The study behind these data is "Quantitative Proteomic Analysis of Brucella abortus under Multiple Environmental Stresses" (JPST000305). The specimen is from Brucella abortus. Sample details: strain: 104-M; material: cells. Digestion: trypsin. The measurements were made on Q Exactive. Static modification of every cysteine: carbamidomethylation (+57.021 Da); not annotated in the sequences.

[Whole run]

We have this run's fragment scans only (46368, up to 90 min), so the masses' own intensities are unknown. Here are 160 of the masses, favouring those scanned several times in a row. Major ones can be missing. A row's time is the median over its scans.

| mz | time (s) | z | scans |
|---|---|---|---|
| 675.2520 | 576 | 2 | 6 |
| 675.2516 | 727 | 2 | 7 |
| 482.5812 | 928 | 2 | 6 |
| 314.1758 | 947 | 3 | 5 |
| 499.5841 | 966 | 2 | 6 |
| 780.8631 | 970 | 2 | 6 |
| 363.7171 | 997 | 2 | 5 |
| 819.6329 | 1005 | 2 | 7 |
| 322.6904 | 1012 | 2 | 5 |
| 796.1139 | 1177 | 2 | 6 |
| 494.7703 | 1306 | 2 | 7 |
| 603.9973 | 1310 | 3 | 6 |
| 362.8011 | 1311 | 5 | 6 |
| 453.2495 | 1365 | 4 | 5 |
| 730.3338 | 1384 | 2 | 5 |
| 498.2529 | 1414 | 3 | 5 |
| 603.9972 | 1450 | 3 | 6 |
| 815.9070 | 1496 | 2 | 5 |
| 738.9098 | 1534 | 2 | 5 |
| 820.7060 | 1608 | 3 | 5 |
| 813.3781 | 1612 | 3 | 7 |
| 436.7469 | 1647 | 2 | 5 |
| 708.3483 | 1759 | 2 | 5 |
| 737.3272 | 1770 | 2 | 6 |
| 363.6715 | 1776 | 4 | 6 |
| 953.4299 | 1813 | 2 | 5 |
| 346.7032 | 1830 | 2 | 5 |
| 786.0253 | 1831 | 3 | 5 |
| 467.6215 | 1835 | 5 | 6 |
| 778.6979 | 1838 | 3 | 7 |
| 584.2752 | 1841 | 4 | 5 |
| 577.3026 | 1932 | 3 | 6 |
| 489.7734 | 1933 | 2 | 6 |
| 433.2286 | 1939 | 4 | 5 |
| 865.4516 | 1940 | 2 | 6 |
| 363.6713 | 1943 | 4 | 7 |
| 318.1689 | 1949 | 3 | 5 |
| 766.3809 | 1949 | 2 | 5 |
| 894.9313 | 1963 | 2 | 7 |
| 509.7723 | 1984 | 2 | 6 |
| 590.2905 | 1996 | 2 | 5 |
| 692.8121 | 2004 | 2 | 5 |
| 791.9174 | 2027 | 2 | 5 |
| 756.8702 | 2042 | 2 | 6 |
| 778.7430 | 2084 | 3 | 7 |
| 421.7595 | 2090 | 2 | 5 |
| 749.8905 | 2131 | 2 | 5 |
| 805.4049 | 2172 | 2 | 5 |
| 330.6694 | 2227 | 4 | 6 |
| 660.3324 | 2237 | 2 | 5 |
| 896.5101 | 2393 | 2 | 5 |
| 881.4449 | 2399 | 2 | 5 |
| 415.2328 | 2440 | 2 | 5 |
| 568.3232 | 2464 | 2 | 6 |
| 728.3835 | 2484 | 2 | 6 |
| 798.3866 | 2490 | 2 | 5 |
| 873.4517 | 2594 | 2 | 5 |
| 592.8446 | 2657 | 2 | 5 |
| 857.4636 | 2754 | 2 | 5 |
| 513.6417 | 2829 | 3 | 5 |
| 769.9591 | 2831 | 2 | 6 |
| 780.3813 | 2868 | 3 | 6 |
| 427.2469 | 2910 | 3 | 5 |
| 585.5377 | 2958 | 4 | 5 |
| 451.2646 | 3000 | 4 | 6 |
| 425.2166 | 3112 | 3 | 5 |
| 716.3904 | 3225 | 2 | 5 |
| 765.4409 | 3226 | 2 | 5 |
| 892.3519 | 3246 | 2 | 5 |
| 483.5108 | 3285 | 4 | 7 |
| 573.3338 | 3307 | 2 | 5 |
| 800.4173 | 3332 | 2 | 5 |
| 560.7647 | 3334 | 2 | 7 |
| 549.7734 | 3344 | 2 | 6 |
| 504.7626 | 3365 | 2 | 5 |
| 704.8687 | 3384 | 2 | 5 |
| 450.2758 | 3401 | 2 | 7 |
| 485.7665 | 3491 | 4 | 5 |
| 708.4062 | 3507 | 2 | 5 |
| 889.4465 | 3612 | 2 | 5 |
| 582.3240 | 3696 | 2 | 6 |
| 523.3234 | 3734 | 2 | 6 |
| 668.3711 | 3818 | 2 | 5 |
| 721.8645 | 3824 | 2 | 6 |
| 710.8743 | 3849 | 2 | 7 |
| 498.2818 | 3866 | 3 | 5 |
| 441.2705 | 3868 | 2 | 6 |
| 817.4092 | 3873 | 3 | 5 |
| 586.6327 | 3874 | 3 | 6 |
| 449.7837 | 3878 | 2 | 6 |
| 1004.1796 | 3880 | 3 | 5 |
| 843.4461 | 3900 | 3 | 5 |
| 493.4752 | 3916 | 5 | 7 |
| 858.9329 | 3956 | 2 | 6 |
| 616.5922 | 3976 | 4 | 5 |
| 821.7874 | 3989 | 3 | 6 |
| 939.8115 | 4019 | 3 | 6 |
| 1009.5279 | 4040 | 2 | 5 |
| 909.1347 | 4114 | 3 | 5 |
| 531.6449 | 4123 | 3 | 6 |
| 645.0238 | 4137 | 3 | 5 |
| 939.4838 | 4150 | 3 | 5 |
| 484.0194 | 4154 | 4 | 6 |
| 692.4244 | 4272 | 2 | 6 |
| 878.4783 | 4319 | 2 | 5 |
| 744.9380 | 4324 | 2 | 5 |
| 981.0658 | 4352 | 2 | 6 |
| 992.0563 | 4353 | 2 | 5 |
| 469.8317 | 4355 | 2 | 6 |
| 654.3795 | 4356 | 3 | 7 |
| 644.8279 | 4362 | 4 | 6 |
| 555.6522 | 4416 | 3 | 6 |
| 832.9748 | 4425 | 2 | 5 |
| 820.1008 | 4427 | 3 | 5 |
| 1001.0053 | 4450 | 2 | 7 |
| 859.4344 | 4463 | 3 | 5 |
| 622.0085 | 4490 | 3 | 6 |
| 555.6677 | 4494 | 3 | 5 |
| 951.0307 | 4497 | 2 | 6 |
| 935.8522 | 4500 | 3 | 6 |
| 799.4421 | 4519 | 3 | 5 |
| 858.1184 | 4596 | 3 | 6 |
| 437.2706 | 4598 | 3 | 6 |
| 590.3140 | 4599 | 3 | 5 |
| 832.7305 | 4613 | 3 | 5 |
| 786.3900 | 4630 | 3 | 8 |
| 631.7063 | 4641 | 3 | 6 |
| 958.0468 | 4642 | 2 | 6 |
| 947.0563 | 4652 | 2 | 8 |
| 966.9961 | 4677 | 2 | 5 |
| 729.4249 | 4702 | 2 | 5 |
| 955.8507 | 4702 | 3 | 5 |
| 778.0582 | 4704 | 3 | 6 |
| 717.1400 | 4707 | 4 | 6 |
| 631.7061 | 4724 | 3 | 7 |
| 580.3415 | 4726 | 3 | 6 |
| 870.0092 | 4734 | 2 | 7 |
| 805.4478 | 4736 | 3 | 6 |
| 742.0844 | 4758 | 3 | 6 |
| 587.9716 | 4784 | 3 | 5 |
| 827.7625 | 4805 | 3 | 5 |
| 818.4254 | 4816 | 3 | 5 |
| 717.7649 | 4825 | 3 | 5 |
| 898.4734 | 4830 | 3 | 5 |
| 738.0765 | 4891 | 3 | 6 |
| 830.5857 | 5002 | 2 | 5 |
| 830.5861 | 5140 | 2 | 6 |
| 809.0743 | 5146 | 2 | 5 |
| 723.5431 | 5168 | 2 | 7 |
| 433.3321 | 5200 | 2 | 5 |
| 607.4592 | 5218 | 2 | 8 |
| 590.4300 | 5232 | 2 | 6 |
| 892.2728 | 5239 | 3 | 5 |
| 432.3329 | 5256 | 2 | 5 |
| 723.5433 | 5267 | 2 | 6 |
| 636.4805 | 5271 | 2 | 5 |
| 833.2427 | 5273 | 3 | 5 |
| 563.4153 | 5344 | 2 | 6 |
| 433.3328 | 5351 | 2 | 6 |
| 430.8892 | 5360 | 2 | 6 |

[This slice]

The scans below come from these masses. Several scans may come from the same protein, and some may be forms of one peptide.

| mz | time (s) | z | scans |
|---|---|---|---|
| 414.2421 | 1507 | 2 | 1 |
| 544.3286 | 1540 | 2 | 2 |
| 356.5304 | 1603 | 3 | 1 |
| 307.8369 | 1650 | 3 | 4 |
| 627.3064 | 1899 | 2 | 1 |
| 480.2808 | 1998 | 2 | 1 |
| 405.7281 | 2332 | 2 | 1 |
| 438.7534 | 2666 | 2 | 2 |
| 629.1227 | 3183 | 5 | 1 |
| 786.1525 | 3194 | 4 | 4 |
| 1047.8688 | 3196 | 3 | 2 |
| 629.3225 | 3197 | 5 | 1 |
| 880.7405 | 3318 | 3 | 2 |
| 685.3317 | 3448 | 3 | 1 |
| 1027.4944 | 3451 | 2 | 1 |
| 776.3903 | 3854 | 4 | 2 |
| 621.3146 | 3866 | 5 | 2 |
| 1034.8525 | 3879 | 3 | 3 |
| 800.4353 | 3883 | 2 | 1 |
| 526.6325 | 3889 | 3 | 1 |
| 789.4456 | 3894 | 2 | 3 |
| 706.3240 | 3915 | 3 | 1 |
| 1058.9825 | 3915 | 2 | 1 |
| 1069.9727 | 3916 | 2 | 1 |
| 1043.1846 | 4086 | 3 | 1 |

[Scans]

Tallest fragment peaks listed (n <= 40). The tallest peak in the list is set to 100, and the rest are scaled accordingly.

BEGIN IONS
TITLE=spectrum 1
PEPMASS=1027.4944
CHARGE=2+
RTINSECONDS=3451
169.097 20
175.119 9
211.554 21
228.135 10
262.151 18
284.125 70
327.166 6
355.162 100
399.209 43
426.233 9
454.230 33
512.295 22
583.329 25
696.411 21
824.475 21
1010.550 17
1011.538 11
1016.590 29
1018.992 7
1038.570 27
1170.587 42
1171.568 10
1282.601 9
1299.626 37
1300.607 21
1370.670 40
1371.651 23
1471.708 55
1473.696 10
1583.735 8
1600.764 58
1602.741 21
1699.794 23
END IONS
Possible peptides:
* PADAVETAECWQLALHSR (confidence 99%)
Matched peaks: [(169.097, "b2+"), (175.119, "y1+"), (262.151, "y2+"), (284.125, "b3+"), (327.166, "a4+"), (355.162, "b4+"), (399.209, "y3+"), (426.233, "a5+"), (454.230, "b5+"), (512.295, "y4+"), (583.329, "y5+"), (696.411, "y6+"), (824.475, "y7+"), (1010.550, "y8+"), (1170.587, "y9+"), (1282.601, "y10-NH3+"), (1299.626, "y10+"), (1370.670, "y11+"), (1471.708, "y12+"), (1583.735, "y13-NH3+"), (1600.764, "y13+")]

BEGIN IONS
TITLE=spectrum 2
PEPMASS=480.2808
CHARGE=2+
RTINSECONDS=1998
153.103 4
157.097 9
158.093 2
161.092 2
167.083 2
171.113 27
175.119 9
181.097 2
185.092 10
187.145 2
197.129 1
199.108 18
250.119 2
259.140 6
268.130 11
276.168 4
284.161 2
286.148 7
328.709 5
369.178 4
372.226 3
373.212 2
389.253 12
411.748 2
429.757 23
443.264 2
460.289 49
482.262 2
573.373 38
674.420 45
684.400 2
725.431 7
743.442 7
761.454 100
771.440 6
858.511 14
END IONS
Possible peptides:
* TPSTLALTR (confidence 99%)
Matched peaks: [(157.097, "int. PS-CO"), (158.093, "y1-NH3+"), (167.083, "int. PS-H2O"), (171.113, "a2+"), (175.119, "y1+"), (181.097, "b2-H2O+"), (185.092, "int. PS"), (199.108, "b2+"), (259.140, "y2-NH3+"), (268.130, "b3-H2O+"), (276.168, "y2+"), (328.709, "y6-H2O++"), (369.178, "b4-H2O+"), (372.226, "y3-NH3+"), (373.212, "int. STLA"), (389.253, "y3+"), (429.757, "y8++"), (443.264, "y4-NH3+"), (460.289, "y4+"), (482.262, "b5-H2O+"), (573.373, "y5+"), (674.420, "y6+"), (684.400, "b7+"), (743.442, "y7-H2O+"), (761.454, "y7+"), (858.511, "y8+")]

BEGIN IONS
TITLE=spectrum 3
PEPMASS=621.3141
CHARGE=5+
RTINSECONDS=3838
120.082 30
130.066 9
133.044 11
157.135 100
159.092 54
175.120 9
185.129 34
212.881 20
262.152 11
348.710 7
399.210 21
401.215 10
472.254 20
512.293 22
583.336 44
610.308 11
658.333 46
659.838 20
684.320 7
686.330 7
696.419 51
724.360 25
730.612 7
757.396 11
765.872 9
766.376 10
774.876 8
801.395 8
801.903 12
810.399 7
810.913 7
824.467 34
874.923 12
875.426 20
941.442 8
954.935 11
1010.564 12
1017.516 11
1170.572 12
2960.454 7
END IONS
Compared with scan 1, this peptide measures about 1048.56 Da heavier. The peaks in common include that scan's y2+, y3+, y4+, y5+, y6+, y7+, y8+ and y9+.
Possible peptides:
* AIPNHNVFRPADAVETAECWQLALHSR (confidence 90%)
Matched peaks: [(120.082, "immonium F"), (133.044, "immonium C(cam)"), (157.135, "a2+"), (159.092, "immonium W"), (175.120, "y1+"), (185.129, "b2+"), (262.152, "y2+"), (348.710, "y6++"), (399.210, "y3+"), (512.293, "y4+"), (583.336, "y5+"), (658.333, "b12-NH3++"), (696.419, "y6+"), (824.467, "y7+"), (1010.564, "y8+"), (1170.572, "y9+")]

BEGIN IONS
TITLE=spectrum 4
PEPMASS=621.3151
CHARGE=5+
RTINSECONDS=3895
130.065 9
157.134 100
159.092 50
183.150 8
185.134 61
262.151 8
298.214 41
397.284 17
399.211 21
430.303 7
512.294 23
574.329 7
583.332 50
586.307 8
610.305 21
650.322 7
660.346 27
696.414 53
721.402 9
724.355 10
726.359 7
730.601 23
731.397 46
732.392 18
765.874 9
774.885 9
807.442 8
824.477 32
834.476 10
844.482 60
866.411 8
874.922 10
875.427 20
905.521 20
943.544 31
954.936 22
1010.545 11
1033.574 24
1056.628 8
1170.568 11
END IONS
Same precursor as scan 3. The peaks in common include that scan's y2+, y3+, y4+, y5+, y6+, y7+, y8+ and y9+.
Possible peptides:
* AIPNHNVFRPADAVETAECWQLALHSR (confidence 90%)
Matched peaks: [(157.134, "a2+"), (159.092, "immonium W"), (262.151, "y2+"), (298.214, "int. LAL"), (399.211, "y3+"), (512.294, "y4+"), (583.332, "y5+"), (650.322, "y10++"), (696.414, "y6+"), (807.442, "y7-NH3+"), (824.477, "y7+"), (1010.545, "y8+"), (1170.568, "y9+")]

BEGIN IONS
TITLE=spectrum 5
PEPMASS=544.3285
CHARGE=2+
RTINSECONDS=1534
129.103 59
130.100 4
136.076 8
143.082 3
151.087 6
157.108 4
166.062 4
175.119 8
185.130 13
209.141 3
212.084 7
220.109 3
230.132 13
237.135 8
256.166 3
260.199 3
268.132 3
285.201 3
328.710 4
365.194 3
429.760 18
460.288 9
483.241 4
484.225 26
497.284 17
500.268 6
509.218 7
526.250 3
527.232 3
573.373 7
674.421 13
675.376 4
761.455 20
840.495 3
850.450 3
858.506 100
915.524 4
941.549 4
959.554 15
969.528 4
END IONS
Relative to scan 2, this peptide measures about 128.10 Da heavier. Recurring here: that scan's y1+, y4+, y5+, y6+, y7+, y8+ and y8++.
Possible peptides:
* KTPSTLALTR (confidence 99%)
Matched peaks: [(157.108, "y1-H2O+"), (175.119, "y1+"), (185.130, "int. LA"), (328.710, "y6-H2O++"), (429.760, "y8++"), (460.288, "y4+"), (573.373, "y5+"), (674.421, "y6+"), (761.455, "y7+"), (840.495, "y8-H2O+"), (858.506, "y8+"), (941.549, "y9-H2O+"), (959.554, "y9+")]

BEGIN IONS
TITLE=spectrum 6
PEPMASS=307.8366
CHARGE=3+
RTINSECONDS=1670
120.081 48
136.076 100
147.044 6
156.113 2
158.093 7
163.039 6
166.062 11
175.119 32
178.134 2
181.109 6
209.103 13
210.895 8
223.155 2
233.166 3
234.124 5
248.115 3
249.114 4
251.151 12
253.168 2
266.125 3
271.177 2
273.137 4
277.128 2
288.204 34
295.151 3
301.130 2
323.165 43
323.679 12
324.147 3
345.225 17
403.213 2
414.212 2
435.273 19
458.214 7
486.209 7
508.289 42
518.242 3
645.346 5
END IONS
Possible peptides:
* YIHYGIR (confidence 99%)
Matched peaks: [(136.076, "immonium Y"), (158.093, "y1-NH3+"), (175.119, "y1+"), (223.155, "int. IH-CO"), (251.151, "int. IH"), (271.177, "y2-NH3+"), (273.137, "int. HY-CO"), (288.204, "y2+"), (301.130, "int. HY"), (345.225, "y3+"), (414.212, "b3+"), (508.289, "y4+"), (645.346, "y5+")]

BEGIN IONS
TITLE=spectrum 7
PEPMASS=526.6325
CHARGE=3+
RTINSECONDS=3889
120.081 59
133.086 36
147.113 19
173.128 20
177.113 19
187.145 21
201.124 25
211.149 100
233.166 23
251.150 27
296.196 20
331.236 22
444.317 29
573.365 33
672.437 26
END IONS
Possible peptides:
* VTIFATGSEVEIALK (confidence 90%)
Matched peaks: [(120.081, "immonium F"), (147.113, "y1+"), (173.128, "a2+"), (201.124, "b2+"), (296.196, "b3-H2O+"), (331.236, "y3+"), (444.317, "y4+"), (573.365, "y5+"), (672.437, "y6+")]

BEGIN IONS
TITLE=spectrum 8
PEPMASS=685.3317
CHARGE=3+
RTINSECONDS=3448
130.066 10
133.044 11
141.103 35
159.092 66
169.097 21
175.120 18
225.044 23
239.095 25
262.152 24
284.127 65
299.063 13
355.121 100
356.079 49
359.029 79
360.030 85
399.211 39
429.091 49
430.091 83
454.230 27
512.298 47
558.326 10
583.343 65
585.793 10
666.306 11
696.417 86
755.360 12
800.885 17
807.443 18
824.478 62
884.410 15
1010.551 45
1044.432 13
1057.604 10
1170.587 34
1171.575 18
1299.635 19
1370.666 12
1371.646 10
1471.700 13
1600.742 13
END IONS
Same neutral mass as scan 1, at another charge and at about the same time. Recurring here: scan 1's y6+, y7+, y8+, y9+, y10+, y11+, y12+ and y13+.
Possible peptides:
* PADAVETAECWQLALHSR (confidence 99%)
Matched peaks: [(133.044, "immonium C(cam)"), (141.103, "a2+"), (159.092, "immonium W"), (169.097, "b2+"), (175.120, "y1+"), (262.152, "y2+"), (284.127, "b3+"), (399.211, "y3+"), (454.230, "b5+"), (512.298, "y4+"), (583.343, "y5+"), (585.793, "y9++"), (666.306, "b7-H2O+"), (696.417, "y6+"), (755.360, "b8+"), (800.885, "y13++"), (807.443, "y7-NH3+"), (824.478, "y7+"), (884.410, "b9+"), (1010.551, "y8+"), (1044.432, "b10+"), (1170.587, "y9+"), (1299.635, "y10+"), (1370.666, "y11+"), (1471.700, "y12+"), (1600.742, "y13+")]

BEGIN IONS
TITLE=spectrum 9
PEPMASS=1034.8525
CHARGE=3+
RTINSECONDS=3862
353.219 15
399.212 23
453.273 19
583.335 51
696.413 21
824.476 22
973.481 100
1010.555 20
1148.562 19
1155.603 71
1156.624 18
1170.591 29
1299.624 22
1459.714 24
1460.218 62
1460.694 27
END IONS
The same neutral mass as scan 3, at another charge and at about the same time. Shared peaks include that scan's y3+, y5+, y6+, y7+, y8+ and y9+.
Possible peptides:
* AIPNHNVFRPADAVETAECWQLALHSR (confidence 90%)
Matched peaks: [(399.212, "y3+"), (583.335, "y5+"), (696.413, "y6+"), (824.476, "y7+"), (973.481, "y25+++"), (1010.555, "y8+"), (1170.591, "y9+"), (1299.624, "y10+"), (1459.714, "y25++"), (1460.218, "y25++ 13C")]

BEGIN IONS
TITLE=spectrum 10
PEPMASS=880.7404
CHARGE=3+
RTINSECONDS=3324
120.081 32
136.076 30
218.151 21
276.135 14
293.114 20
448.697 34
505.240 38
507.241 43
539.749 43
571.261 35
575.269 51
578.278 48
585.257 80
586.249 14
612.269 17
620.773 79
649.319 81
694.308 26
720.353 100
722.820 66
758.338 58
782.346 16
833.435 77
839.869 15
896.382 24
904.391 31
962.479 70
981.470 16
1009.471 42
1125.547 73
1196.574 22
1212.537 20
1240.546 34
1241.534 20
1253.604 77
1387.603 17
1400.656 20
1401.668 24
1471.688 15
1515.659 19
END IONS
Possible peptides:
* TEHREENLCAFGAYELAAASSDAK (confidence 99%)
Matched peaks: [(120.081, "immonium F"), (136.076, "immonium Y"), (218.151, "y2+"), (276.135, "int. AFG"), (293.114, "int. YE"), (448.697, "b7++"), (505.240, "b8++"), (507.241, "y5+"), (578.278, "y6+"), (585.257, "b9++"), (612.269, "b10-NH3++"), (620.773, "b10++"), (649.319, "y7+"), (694.308, "b11++"), (720.353, "y8+"), (722.820, "b12++"), (758.338, "b13++"), (782.346, "b6+"), (833.435, "y9+"), (839.869, "b14++"), (896.382, "b7+"), (904.391, "b15++"), (962.479, "y10+"), (981.470, "a8+"), (1009.471, "b8+"), (1125.547, "y11+"), (1196.574, "y12+"), (1212.537, "a10+"), (1240.546, "b10+"), (1253.604, "y13+"), (1387.603, "b11+"), (1400.656, "y14+"), (1401.668, "y14+ 13C"), (1471.688, "y15+"), (1515.659, "b13+")]

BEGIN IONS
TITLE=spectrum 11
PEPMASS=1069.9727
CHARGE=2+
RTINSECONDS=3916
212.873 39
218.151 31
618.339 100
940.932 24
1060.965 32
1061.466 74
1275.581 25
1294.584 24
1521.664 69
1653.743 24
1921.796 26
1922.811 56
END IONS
Possible peptides:
* EENLCAFGAYELAAASSDAK plus a sodium ion in place of a proton (+21.982 Da), site not determined (confidence 40%)
Matched peaks: [(218.151, "y2+"), (940.932, "y18++"), (1060.965, "precursor-H2O++"), (1061.466, "precursor-NH3++"), (1275.581, "y13+"), (1653.743, "y16+"), (1921.796, "b18+"), (1922.811, "b18+ 13C")]

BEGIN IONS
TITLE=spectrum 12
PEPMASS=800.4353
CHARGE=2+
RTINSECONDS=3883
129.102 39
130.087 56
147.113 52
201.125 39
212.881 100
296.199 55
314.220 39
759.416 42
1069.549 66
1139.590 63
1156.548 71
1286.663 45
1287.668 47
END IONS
Possible peptides:
* VTIFATGSEVEIALK and a sodium ion in place of a proton (+21.982 Da), position not fixed by the fragments (confidence 40%)
Matched peaks: [(129.102, "y1-H2O+"), (130.087, "y1-NH3+"), (147.113, "y1+"), (201.125, "b2+"), (296.199, "b3-H2O+"), (759.416, "b8-H2O+"), (1139.590, "y11+"), (1156.548, "b11+"), (1286.663, "y12+"), (1287.668, "y12+ 13C")]

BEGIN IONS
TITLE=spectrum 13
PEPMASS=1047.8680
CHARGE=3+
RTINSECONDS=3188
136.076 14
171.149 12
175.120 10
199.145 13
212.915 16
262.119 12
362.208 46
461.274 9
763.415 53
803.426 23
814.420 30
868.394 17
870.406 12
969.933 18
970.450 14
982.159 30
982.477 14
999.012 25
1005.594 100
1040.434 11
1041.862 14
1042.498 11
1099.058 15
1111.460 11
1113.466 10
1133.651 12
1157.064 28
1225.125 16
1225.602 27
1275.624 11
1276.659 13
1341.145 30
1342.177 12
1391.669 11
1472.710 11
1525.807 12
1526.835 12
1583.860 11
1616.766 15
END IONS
Possible peptides:
* VVYVMTHDSIGLGEDGPTHQPVEHLAALR (confidence 90%)
Matched peaks: [(136.076, "immonium Y"), (171.149, "a2+"), (175.120, "y1+"), (199.145, "b2+"), (362.208, "b3+"), (461.274, "b4+"), (763.415, "y14++"), (999.012, "y19++"), (1005.594, "y9+"), (1041.862, "precursor-H2O+++"), (1099.058, "y21++"), (1133.651, "y10+"), (1225.125, "y23++"), (1275.624, "y24++"), (1341.145, "y25++"), (1525.807, "y14+"), (1616.766, "b15+")]

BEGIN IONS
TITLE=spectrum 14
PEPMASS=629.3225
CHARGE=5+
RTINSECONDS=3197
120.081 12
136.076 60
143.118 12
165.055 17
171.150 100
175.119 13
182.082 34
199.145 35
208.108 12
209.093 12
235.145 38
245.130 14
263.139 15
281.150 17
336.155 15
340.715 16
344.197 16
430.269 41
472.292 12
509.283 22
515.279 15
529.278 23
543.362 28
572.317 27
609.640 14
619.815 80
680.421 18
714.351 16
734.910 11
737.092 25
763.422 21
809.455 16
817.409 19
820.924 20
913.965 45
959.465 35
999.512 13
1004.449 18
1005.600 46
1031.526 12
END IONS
Possible peptides:
* VVYVMTHDSIGLGEDGPTHQPVEHLAALR picked at isotope +1 (confidence 90%)
Matched peaks: [(136.076, "immonium Y"), (171.150, "a2+"), (175.119, "y1+"), (199.145, "b2+"), (235.145, "int. VY-CO"), (263.139, "int. VY"), (340.715, "y6++"), (344.197, "b3-H2O+"), (430.269, "y4+"), (509.283, "y14+++"), (543.362, "y5+"), (609.640, "y17+++"), (680.421, "y6+"), (734.910, "y13++"), (763.422, "y14++"), (809.455, "y7+"), (820.924, "y15++"), (913.965, "y17++"), (1005.600, "y9+")]

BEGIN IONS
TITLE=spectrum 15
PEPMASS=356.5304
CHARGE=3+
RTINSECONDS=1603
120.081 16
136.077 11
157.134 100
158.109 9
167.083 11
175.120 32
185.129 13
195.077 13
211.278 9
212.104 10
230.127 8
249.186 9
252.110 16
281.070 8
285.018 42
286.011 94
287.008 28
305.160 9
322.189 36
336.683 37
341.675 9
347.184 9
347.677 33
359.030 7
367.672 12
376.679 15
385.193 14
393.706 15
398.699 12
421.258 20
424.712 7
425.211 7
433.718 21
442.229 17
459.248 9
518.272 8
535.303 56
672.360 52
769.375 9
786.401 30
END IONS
Possible peptides:
* AIPNHNVFR (confidence 99%)
Matched peaks: [(120.081, "immonium F"), (157.134, "a2+"), (175.120, "y1+"), (185.129, "b2+"), (212.104, "int. PN"), (252.110, "int. NH"), (305.160, "y2-NH3+"), (322.189, "y2+"), (336.683, "y5++"), (385.193, "y6-NH3++"), (393.706, "y6++"), (421.258, "y3+"), (433.718, "y7-NH3++"), (442.229, "y7++"), (518.272, "y4-NH3+"), (535.303, "y4+"), (672.360, "y5+"), (769.375, "y6-NH3+"), (786.401, "y6+")]

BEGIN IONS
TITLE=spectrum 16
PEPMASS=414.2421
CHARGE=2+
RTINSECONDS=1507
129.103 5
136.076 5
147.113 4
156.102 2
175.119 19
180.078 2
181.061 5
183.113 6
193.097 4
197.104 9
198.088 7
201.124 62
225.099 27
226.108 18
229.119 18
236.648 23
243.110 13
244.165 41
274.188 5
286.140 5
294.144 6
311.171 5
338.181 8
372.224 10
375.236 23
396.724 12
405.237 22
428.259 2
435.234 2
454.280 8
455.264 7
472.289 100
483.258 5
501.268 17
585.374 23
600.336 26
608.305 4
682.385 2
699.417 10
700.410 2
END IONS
Possible peptides:
* QNLPTVR (confidence 99%)
Matched peaks: [(175.119, "y1+"), (183.113, "int. TV-H2O"), (201.124, "int. TV"), (225.099, "b2-H2O+"), (236.648, "y4++"), (243.110, "b2+"), (274.188, "y2+"), (338.181, "b3-H2O+"), (375.236, "y3+"), (405.237, "precursor-H2O++"), (435.234, "b4-H2O+"), (454.280, "y4-H2O+"), (455.264, "y4-NH3+"), (472.289, "y4+"), (585.374, "y5+"), (682.385, "y6-NH3+"), (699.417, "y6+")]

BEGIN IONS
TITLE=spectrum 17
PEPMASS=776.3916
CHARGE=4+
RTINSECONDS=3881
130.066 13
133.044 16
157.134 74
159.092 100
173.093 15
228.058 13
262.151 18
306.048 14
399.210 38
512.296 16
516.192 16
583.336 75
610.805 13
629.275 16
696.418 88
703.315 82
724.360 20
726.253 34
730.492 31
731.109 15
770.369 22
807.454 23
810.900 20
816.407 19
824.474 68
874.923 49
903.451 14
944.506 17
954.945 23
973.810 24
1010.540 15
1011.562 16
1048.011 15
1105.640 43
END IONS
The same neutral mass as scan 9, at another charge and at about the same time. Recurring here: scan 9's y3+, y5+, y6+, y7+ and y8+.
Possible peptides:
* AIPNHNVFRPADAVETAECWQLALHSR (confidence 90%)
Matched peaks: [(133.044, "immonium C(cam)"), (157.134, "a2+"), (159.092, "immonium W"), (173.093, "int. TA"), (262.151, "y2+"), (399.210, "y3+"), (512.296, "y4+"), (583.336, "y5+"), (696.418, "y6+"), (807.454, "y7-NH3+"), (816.407, "b15++"), (824.474, "y7+"), (1010.540, "y8+")]

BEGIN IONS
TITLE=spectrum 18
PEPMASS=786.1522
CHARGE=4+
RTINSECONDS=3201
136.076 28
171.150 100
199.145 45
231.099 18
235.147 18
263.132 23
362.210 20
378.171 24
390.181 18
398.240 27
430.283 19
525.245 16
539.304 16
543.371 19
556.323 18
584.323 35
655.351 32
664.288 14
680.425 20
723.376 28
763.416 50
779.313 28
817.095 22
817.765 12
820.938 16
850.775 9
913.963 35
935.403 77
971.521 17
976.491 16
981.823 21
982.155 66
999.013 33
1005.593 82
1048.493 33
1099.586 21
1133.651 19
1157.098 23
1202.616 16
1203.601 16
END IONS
Same neutral mass as scan 13, in a different charge state and at about the same time. Recurring here: scan 13's b2+, b3+, y9+, y10+, y14++ and y19++.
Possible peptides:
* VVYVMTHDSIGLGEDGPTHQPVEHLAALR (confidence 90%)
Matched peaks: [(136.076, "immonium Y"), (171.150, "a2+"), (199.145, "b2+"), (362.210, "b3+"), (430.283, "y4+"), (543.371, "y5+"), (680.425, "y6+"), (763.416, "y14++"), (817.095, "y23+++"), (820.938, "y15++"), (850.775, "y24+++"), (913.963, "y17++"), (981.823, "y27+++"), (982.155, "y27+++ 13C"), (999.013, "y19++"), (1005.593, "y9+"), (1133.651, "y10+"), (1202.616, "b11+")]

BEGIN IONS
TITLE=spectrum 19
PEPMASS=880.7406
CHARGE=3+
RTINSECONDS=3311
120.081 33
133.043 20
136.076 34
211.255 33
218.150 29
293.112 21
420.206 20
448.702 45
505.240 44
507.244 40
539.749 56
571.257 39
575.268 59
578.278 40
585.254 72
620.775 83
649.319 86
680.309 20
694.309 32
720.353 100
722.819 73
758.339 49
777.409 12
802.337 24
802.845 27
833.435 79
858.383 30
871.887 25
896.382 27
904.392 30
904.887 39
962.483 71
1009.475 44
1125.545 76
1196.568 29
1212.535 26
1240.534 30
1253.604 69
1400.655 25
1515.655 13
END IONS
Same precursor as scan 10 and at about the same time. The peaks in common include that scan's y7+, y8+, y9+, y10+, y11+, y12+, y13+ and y14+.
Possible peptides:
* TEHREENLCAFGAYELAAASSDAK (confidence 99%)
Matched peaks: [(120.081, "immonium F"), (133.043, "immonium C(cam)"), (136.076, "immonium Y"), (218.150, "y2+"), (293.112, "int. YE"), (420.206, "y4+"), (448.702, "b7++"), (505.240, "b8++"), (507.244, "y5+"), (578.278, "y6+"), (585.254, "b9++"), (620.775, "b10++"), (649.319, "y7+"), (694.309, "b11++"), (720.353, "y8+"), (722.819, "b12++"), (758.339, "b13++"), (833.435, "y9+"), (896.382, "b7+"), (904.392, "b15++"), (904.887, "b15++ 13C"), (962.483, "y10+"), (1009.475, "b8+"), (1125.545, "y11+"), (1196.568, "y12+"), (1240.534, "b10+"), (1253.604, "y13+"), (1400.655, "y14+"), (1515.655, "b13+")]

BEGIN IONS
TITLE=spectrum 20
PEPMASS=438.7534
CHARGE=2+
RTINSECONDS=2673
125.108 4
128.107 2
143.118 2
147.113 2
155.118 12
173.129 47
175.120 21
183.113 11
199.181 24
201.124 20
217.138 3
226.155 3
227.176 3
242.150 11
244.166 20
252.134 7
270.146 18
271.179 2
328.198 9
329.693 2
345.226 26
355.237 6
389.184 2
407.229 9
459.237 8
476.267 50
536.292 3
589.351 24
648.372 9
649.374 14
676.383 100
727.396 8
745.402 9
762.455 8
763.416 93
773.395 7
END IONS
Possible peptides:
* LSSLMGIR (confidence 99%)
Matched peaks: [(173.129, "a2+"), (175.120, "y1+"), (183.113, "b2-H2O+"), (201.124, "b2+"), (270.146, "b3-H2O+"), (271.179, "y2-NH3+"), (328.198, "y3-NH3+"), (329.693, "y6-H2O++"), (345.226, "y3+"), (389.184, "int. SLMG"), (459.237, "y4-NH3+"), (476.267, "y4+"), (589.351, "y5+"), (676.383, "y6+"), (745.402, "y7-H2O+"), (763.416, "y7+")]

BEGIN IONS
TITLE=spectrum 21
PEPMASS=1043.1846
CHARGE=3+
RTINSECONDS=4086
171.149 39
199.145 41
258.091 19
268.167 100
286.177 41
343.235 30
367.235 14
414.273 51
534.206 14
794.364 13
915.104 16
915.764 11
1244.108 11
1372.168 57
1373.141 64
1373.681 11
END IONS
Possible peptides:
* VVSVPCFELFEQQSDAYKEATIGDAPVK (confidence 60%)
Matched peaks: [(171.149, "a2+"), (199.145, "b2+"), (258.091, "int. PC"), (268.167, "b3-H2O+"), (286.177, "b3+"), (343.235, "y3+"), (367.235, "b4-H2O+"), (414.273, "y4+"), (534.206, "int. PCFE"), (1372.168, "y24++")]

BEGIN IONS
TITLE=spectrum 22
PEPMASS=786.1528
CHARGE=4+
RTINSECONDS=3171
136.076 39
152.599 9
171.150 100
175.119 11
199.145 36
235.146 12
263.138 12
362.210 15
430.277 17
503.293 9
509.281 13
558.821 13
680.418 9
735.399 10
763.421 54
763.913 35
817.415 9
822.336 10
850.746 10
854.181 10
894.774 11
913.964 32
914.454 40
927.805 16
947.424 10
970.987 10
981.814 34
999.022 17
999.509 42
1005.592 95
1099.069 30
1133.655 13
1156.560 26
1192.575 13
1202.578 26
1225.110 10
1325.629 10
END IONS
Same neutral mass as scan 13, at another charge and at about the same time. Shared peaks include that scan's b3+, y1+, y9+, y10+, y14++, y19++, y21++ and y23++.
Possible peptides:
* VVYVMTHDSIGLGEDGPTHQPVEHLAALR (confidence 99%)
Matched peaks: [(136.076, "immonium Y"), (171.150, "a2+"), (175.119, "y1+"), (199.145, "b2+"), (235.146, "int. VY-CO"), (263.138, "int. VY"), (362.210, "b3+"), (430.277, "y4+"), (503.293, "y9++"), (509.281, "y14+++"), (558.821, "y10-NH3++"), (680.418, "y6+"), (763.421, "y14++"), (850.746, "y24+++"), (913.964, "y17++"), (981.814, "y27+++"), (999.022, "y19++"), (1005.592, "y9+"), (1099.069, "y21++"), (1133.655, "y10+"), (1202.578, "b11+"), (1225.110, "y23++")]

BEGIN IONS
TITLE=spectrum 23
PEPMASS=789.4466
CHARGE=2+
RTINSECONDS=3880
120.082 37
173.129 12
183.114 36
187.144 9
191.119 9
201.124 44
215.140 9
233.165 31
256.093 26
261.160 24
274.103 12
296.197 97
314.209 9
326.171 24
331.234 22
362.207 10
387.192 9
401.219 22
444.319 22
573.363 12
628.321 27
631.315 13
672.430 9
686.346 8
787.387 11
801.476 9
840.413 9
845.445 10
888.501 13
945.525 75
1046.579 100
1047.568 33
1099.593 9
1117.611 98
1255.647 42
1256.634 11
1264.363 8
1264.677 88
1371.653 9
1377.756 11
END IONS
The same neutral mass as scan 7, at another charge and at about the same time. Recurring here: scan 7's b2+, y3+, y4+, y5+ and y6+.
Possible peptides:
* VTIFATGSEVEIALK (confidence 99%)
Matched peaks: [(120.082, "immonium F"), (173.129, "a2+"), (183.114, "b2-H2O+"), (187.144, "int. TI-CO"), (201.124, "b2+"), (215.140, "int. TI"), (233.165, "int. IF-CO"), (256.093, "int. GSE-H2O"), (261.160, "int. IF"), (274.103, "int. GSE"), (296.197, "b3-H2O+"), (314.209, "b3+"), (331.234, "y3+"), (362.207, "int. TIF"), (444.319, "y4+"), (573.363, "y5+"), (672.430, "y6+"), (801.476, "y7+"), (888.501, "y8+"), (945.525, "y9+"), (1046.579, "y10+"), (1099.593, "y11-H2O+"), (1117.611, "y11+"), (1264.677, "y12+"), (1377.756, "y13+")]

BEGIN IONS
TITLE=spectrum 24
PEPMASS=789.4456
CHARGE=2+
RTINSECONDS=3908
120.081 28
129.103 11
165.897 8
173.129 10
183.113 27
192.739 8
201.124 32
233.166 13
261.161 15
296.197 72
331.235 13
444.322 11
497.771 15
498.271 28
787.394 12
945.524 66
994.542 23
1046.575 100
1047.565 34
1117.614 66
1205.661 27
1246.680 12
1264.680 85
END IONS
The same neutral mass as scan 7, in a different charge state and at about the same time. The peaks in common include that scan's b2+, y3+ and y4+.
Possible peptides:
* VTIFATGSEVEIALK (confidence 99%)
Matched peaks: [(120.081, "immonium F"), (129.103, "y1-H2O+"), (173.129, "a2+"), (183.113, "b2-H2O+"), (201.124, "b2+"), (233.166, "int. IF-CO"), (261.161, "int. IF"), (296.197, "b3-H2O+"), (331.235, "y3+"), (444.322, "y4+"), (945.524, "y9+"), (1046.575, "y10+"), (1117.614, "y11+"), (1246.680, "y12-H2O+"), (1264.680, "y12+")]

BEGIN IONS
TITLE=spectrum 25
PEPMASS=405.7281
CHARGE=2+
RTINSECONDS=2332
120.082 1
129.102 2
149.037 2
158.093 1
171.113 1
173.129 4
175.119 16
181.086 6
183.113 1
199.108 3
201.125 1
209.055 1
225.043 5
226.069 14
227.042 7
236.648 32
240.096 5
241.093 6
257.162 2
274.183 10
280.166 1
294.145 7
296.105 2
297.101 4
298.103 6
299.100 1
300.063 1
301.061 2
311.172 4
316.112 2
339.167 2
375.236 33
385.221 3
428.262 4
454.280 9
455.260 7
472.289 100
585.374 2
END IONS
Relative to scan 16, this peptide measures about 17.03 Da lighter. Recurring here: that scan's y1+, y3+, y4+, y4++ and y5+.
Possible peptides:
* (-17.03)-QNLPTVR (confidence 99%)
Matched peaks: [(158.093, "y1-NH3+"), (171.113, "int. PT-CO"), (173.129, "int. TV-CO"), (175.119, "y1+"), (183.113, "int. TV-H2O"), (199.108, "int. PT"), (201.125, "int. TV"), (209.055, "b2-NH3+"), (236.648, "y4++"), (257.162, "y2-NH3+"), (311.172, "a3+"), (339.167, "b3+"), (375.236, "y3+"), (454.280, "y4-H2O+"), (455.260, "y4-NH3+"), (472.289, "y4+"), (585.374, "y5+")]

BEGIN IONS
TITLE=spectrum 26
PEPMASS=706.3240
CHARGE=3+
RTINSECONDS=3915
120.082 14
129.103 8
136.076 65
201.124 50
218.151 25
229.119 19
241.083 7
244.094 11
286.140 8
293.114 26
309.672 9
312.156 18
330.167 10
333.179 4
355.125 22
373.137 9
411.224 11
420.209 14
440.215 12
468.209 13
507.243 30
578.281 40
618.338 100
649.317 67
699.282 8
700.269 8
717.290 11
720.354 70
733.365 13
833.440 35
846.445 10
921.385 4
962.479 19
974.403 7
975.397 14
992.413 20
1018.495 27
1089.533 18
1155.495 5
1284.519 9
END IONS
Relative to scan 10, this peptide measures about 523.25 Da lighter. Recurring here: scan 10's y2+, y5+, y6+, y7+, y8+, y9+ and y10+. Shifted by that mass: that scan's b7+ to 373.137 (b3+ here), b10+ to 717.290 (b6+ here), b13+ to 992.413 (b9+ here).
Possible peptides:
* EENLCAFGAYELAAASSDAK (confidence 99%)
Matched peaks: [(120.082, "immonium F"), (129.103, "y1-H2O+"), (136.076, "immonium Y"), (201.124, "y2-NH3+"), (218.151, "y2+"), (241.083, "b2-H2O+"), (244.094, "int. EN"), (293.114, "int. YE"), (333.179, "y3+"), (355.125, "b3-H2O+"), (373.137, "b3+"), (420.209, "y4+"), (468.209, "b4-H2O+"), (507.243, "y5+"), (578.281, "y6+"), (649.317, "y7+"), (699.282, "b6-H2O+"), (700.269, "b6-NH3+"), (717.290, "b6+"), (720.354, "y8+"), (833.440, "y9+"), (921.385, "b8+"), (962.479, "y10+"), (974.403, "b9-H2O+"), (975.397, "b9-NH3+"), (992.413, "b9+"), (1284.519, "b11+")]
Another precursor seems to contribute: DITVGEVDQAAGDLDPQFAR, 3+, precursor 706.34. Ions: b2+ 229.119, b3+ 330.167, y5+ 618.338, y6+ 733.365, y7+ 846.445, y9+ 1018.495, y10+ 1089.533

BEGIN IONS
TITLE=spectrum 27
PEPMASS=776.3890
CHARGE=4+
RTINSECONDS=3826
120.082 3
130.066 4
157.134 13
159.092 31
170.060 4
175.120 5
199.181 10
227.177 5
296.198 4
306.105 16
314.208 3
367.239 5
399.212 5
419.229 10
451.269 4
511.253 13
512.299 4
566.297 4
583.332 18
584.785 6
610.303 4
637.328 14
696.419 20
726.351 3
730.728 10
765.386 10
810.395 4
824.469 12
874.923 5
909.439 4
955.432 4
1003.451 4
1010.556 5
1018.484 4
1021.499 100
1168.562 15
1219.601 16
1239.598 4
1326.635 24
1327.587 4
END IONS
The same neutral mass as scan 3, at another charge and at about the same time. The peaks in common include that scan's y1+, y3+, y4+, y5+, y6+, y7+ and y8+.
Possible peptides:
* AIPNHNVFRPADAVETAECWQLALHSR (confidence 90%)
Matched peaks: [(120.082, "immonium F"), (157.134, "a2+"), (159.092, "immonium W"), (175.120, "y1+"), (399.212, "y3+"), (512.299, "y4+"), (566.297, "y5-NH3+"), (583.332, "y5+"), (696.419, "y6+"), (824.469, "y7+"), (1010.556, "y8+"), (1018.484, "y18-H2O++"), (1219.601, "y21-H2O++")]

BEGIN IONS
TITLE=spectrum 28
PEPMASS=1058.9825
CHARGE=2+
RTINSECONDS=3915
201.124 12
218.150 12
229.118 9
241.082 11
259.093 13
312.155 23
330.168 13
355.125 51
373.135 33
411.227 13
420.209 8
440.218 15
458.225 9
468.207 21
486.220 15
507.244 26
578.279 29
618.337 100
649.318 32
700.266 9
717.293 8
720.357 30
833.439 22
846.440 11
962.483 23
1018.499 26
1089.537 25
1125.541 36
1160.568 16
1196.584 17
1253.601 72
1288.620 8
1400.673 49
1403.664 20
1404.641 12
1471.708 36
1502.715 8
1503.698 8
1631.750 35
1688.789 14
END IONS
The same neutral mass as scan 26, at another charge and at about the same time. The peaks in common include that scan's y2+, y4+, y5+, y6+, y7+, y8+, y9+ and y10+.
Possible peptides:
* EENLCAFGAYELAAASSDAK (confidence 99%)
Matched peaks: [(201.124, "y2-NH3+"), (218.150, "y2+"), (241.082, "b2-H2O+"), (259.093, "b2+"), (355.125, "b3-H2O+"), (373.135, "b3+"), (420.209, "y4+"), (458.225, "a4+"), (468.207, "b4-H2O+"), (486.220, "b4+"), (507.244, "y5+"), (578.279, "y6+"), (649.318, "y7+"), (700.266, "b6-NH3+"), (717.293, "b6+"), (720.357, "y8+"), (833.439, "y9+"), (962.483, "y10+"), (1125.541, "y11+"), (1196.584, "y12+"), (1253.601, "y13+"), (1400.673, "y14+"), (1471.708, "y15+"), (1631.750, "y16+")]
Another precursor seems to contribute: DITVGEVDQAAGDLDPQFAR, 2+, precursor 1059.02. Ions: b2+ 229.118, b3+ 330.168, y5+ 618.337, y9+ 1018.499, y10+ 1089.537, y11+ 1160.568, y13+ 1403.664, y16+ 1688.789

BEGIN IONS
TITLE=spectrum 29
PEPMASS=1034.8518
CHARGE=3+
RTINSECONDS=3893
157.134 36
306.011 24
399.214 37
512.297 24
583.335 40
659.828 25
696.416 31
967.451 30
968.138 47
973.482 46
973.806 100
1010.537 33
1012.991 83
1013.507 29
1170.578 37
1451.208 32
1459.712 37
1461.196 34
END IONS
The same neutral mass as scan 3, at another charge. Shared peaks include that scan's y3+, y4+, y5+, y6+ and y9+.
Possible peptides:
* AIPNHNVFRPADAVETAECWQLALHSR (confidence 90%)
Matched peaks: [(157.134, "a2+"), (399.214, "y3+"), (512.297, "y4+"), (583.335, "y5+"), (696.416, "y6+"), (973.482, "y25+++"), (1010.537, "y8+"), (1170.578, "y9+"), (1451.208, "y25-NH3++"), (1459.712, "y25++")]

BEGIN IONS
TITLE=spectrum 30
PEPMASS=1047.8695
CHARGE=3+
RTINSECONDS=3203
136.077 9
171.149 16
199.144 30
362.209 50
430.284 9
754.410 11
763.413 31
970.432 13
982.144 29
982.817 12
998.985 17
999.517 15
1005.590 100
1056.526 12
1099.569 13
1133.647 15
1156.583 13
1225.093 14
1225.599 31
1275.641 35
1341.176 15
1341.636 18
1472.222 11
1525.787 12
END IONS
Same precursor as scan 13 and at about the same time. Shared peaks include scan 13's b2+, b3+, y9+, y10+, y14++ and y24++.
Possible peptides:
* VVYVMTHDSIGLGEDGPTHQPVEHLAALR (confidence 90%)
Matched peaks: [(136.077, "immonium Y"), (171.149, "a2+"), (199.144, "b2+"), (362.209, "b3+"), (430.284, "y4+"), (754.410, "y14-H2O++"), (763.413, "y14++"), (1005.590, "y9+"), (1133.647, "y10+"), (1156.583, "y22++"), (1225.093, "y23++"), (1225.599, "y23++ 13C"), (1275.641, "y24++"), (1341.176, "y25++"), (1472.222, "y27++")]

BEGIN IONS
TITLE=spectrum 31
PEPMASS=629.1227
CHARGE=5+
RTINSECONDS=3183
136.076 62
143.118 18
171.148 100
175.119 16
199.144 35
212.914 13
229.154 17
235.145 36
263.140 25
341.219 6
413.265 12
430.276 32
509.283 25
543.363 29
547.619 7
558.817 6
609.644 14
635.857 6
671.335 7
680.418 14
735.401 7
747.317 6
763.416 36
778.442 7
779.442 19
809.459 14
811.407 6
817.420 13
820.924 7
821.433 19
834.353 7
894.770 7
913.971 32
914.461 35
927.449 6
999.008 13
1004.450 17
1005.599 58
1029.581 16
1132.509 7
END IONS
The same neutral mass as scan 18, at another charge and at about the same time. Recurring here: that scan's y4+, y5+, y6+, y9+, y14++, y15++, y17++ and y19++.
Possible peptides:
* VVYVMTHDSIGLGEDGPTHQPVEHLAALR (confidence 90%)
Matched peaks: [(136.076, "immonium Y"), (171.148, "a2+"), (175.119, "y1+"), (199.144, "b2+"), (235.145, "int. VY-CO"), (263.140, "int. VY"), (341.219, "int. IGLG"), (430.276, "y4+"), (509.283, "y14+++"), (543.363, "y5+"), (547.619, "y15+++"), (558.817, "y10-NH3++"), (609.644, "y17+++"), (635.857, "y11++"), (680.418, "y6+"), (763.416, "y14++"), (809.459, "y7+"), (820.924, "y15++"), (913.971, "y17++"), (927.449, "y26+++"), (999.008, "y19++"), (1005.599, "y9+")]

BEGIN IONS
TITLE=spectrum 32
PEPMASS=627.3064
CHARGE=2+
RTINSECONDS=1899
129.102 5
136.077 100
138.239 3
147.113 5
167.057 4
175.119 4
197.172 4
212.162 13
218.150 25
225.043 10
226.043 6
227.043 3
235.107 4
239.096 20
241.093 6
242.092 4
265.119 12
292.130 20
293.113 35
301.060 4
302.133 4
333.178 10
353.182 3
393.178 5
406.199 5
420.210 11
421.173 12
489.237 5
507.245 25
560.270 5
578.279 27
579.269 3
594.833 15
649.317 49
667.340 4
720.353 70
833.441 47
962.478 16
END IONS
Relative to scan 26, the neutral mass is about 863.35 Da lighter. Shared peaks include that scan's y3+, y4+, y5+, y6+, y7+, y8+, y9+ and y10+. Shifted by that mass: that scan's b11+ to 421.173 (b4+ here).
Possible peptides:
* GAYELAAASSDAK (confidence 99%)
Matched peaks: [(129.102, "y1-H2O+"), (136.077, "immonium Y"), (147.113, "y1+"), (218.150, "y2+"), (235.107, "int. AY"), (265.119, "int. YE-CO"), (292.130, "b3+"), (293.113, "int. YE"), (333.178, "y3+"), (393.178, "a4+"), (406.199, "int. YEL"), (420.210, "y4+"), (421.173, "b4+"), (507.245, "y5+"), (560.270, "y6-H2O+"), (578.279, "y6+"), (649.317, "y7+"), (720.353, "y8+"), (833.441, "y9+"), (962.478, "y10+")]

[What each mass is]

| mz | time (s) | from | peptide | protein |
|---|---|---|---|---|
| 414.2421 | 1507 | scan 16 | QNLPTVR | tkt |
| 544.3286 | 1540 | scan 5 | KTPSTLALTR | tkt |
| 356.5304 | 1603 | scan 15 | AIPNHNVFR | tkt |
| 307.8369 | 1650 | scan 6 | YIHYGIR | tkt |
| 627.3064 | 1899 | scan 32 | GAYELAAASSDAK | tkt |
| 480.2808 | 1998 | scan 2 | TPSTLALTR | tkt |
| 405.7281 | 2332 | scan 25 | (-17.03)-QNLPTVR | tkt |
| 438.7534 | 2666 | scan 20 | LSSLMGIR | tkt |
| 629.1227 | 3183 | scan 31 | VVYVMTHDSIGLGEDGPTHQPVEHLAALR | tkt |
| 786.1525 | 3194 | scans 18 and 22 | VVYVMTHDSIGLGEDGPTHQPVEHLAALR | tkt |
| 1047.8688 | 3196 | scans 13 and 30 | VVYVMTHDSIGLGEDGPTHQPVEHLAALR | tkt |
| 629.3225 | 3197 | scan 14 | VVYVMTHDSIGLGEDGPTHQPVEHLAALR picked at isotope +1 | tkt |
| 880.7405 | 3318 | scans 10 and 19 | TEHREENLCAFGAYELAAASSDAK | tkt |
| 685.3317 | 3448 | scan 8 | PADAVETAECWQLALHSR | tkt |
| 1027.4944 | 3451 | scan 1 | PADAVETAECWQLALHSR | tkt |
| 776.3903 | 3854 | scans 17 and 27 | AIPNHNVFRPADAVETAECWQLALHSR | tkt |
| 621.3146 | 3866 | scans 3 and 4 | AIPNHNVFRPADAVETAECWQLALHSR | tkt |
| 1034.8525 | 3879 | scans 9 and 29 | AIPNHNVFRPADAVETAECWQLALHSR | tkt |
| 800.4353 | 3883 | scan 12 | VTIFATGSEVEIALK + a sodium ion in place of a proton (+21.982 Da) (site open) (only a guess) | tkt, if the peptide is right |
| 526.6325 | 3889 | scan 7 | VTIFATGSEVEIALK | tkt |
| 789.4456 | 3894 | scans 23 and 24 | VTIFATGSEVEIALK | tkt |
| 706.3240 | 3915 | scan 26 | EENLCAFGAYELAAASSDAK | tkt |
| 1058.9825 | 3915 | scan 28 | EENLCAFGAYELAAASSDAK | tkt |
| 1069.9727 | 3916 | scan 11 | EENLCAFGAYELAAASSDAK with a sodium ion in place of a proton (+21.982 Da) (unlocalised) (only a guess) | tkt, if the peptide is right |
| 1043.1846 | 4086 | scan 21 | VVSVPCFELFEQQSDAYKEATIGDAPVK (uncertain) | tkt, if the peptide is right |

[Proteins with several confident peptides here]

- Scans 1, 2, 3, 4, 5, 6, 7, 8, 9, 10, 13, 14, 15, 16, 17, 18, 19, 20, 22, 23, 24, 25, 26, 27, 28, 29, 30, 31 and 32: 13 peptides of Transketolase (tkt, Q57BF3). These scans cover residues 402-408 and 445-564 of its 663 residues. Scans 11, 12 and 21 may belong here too.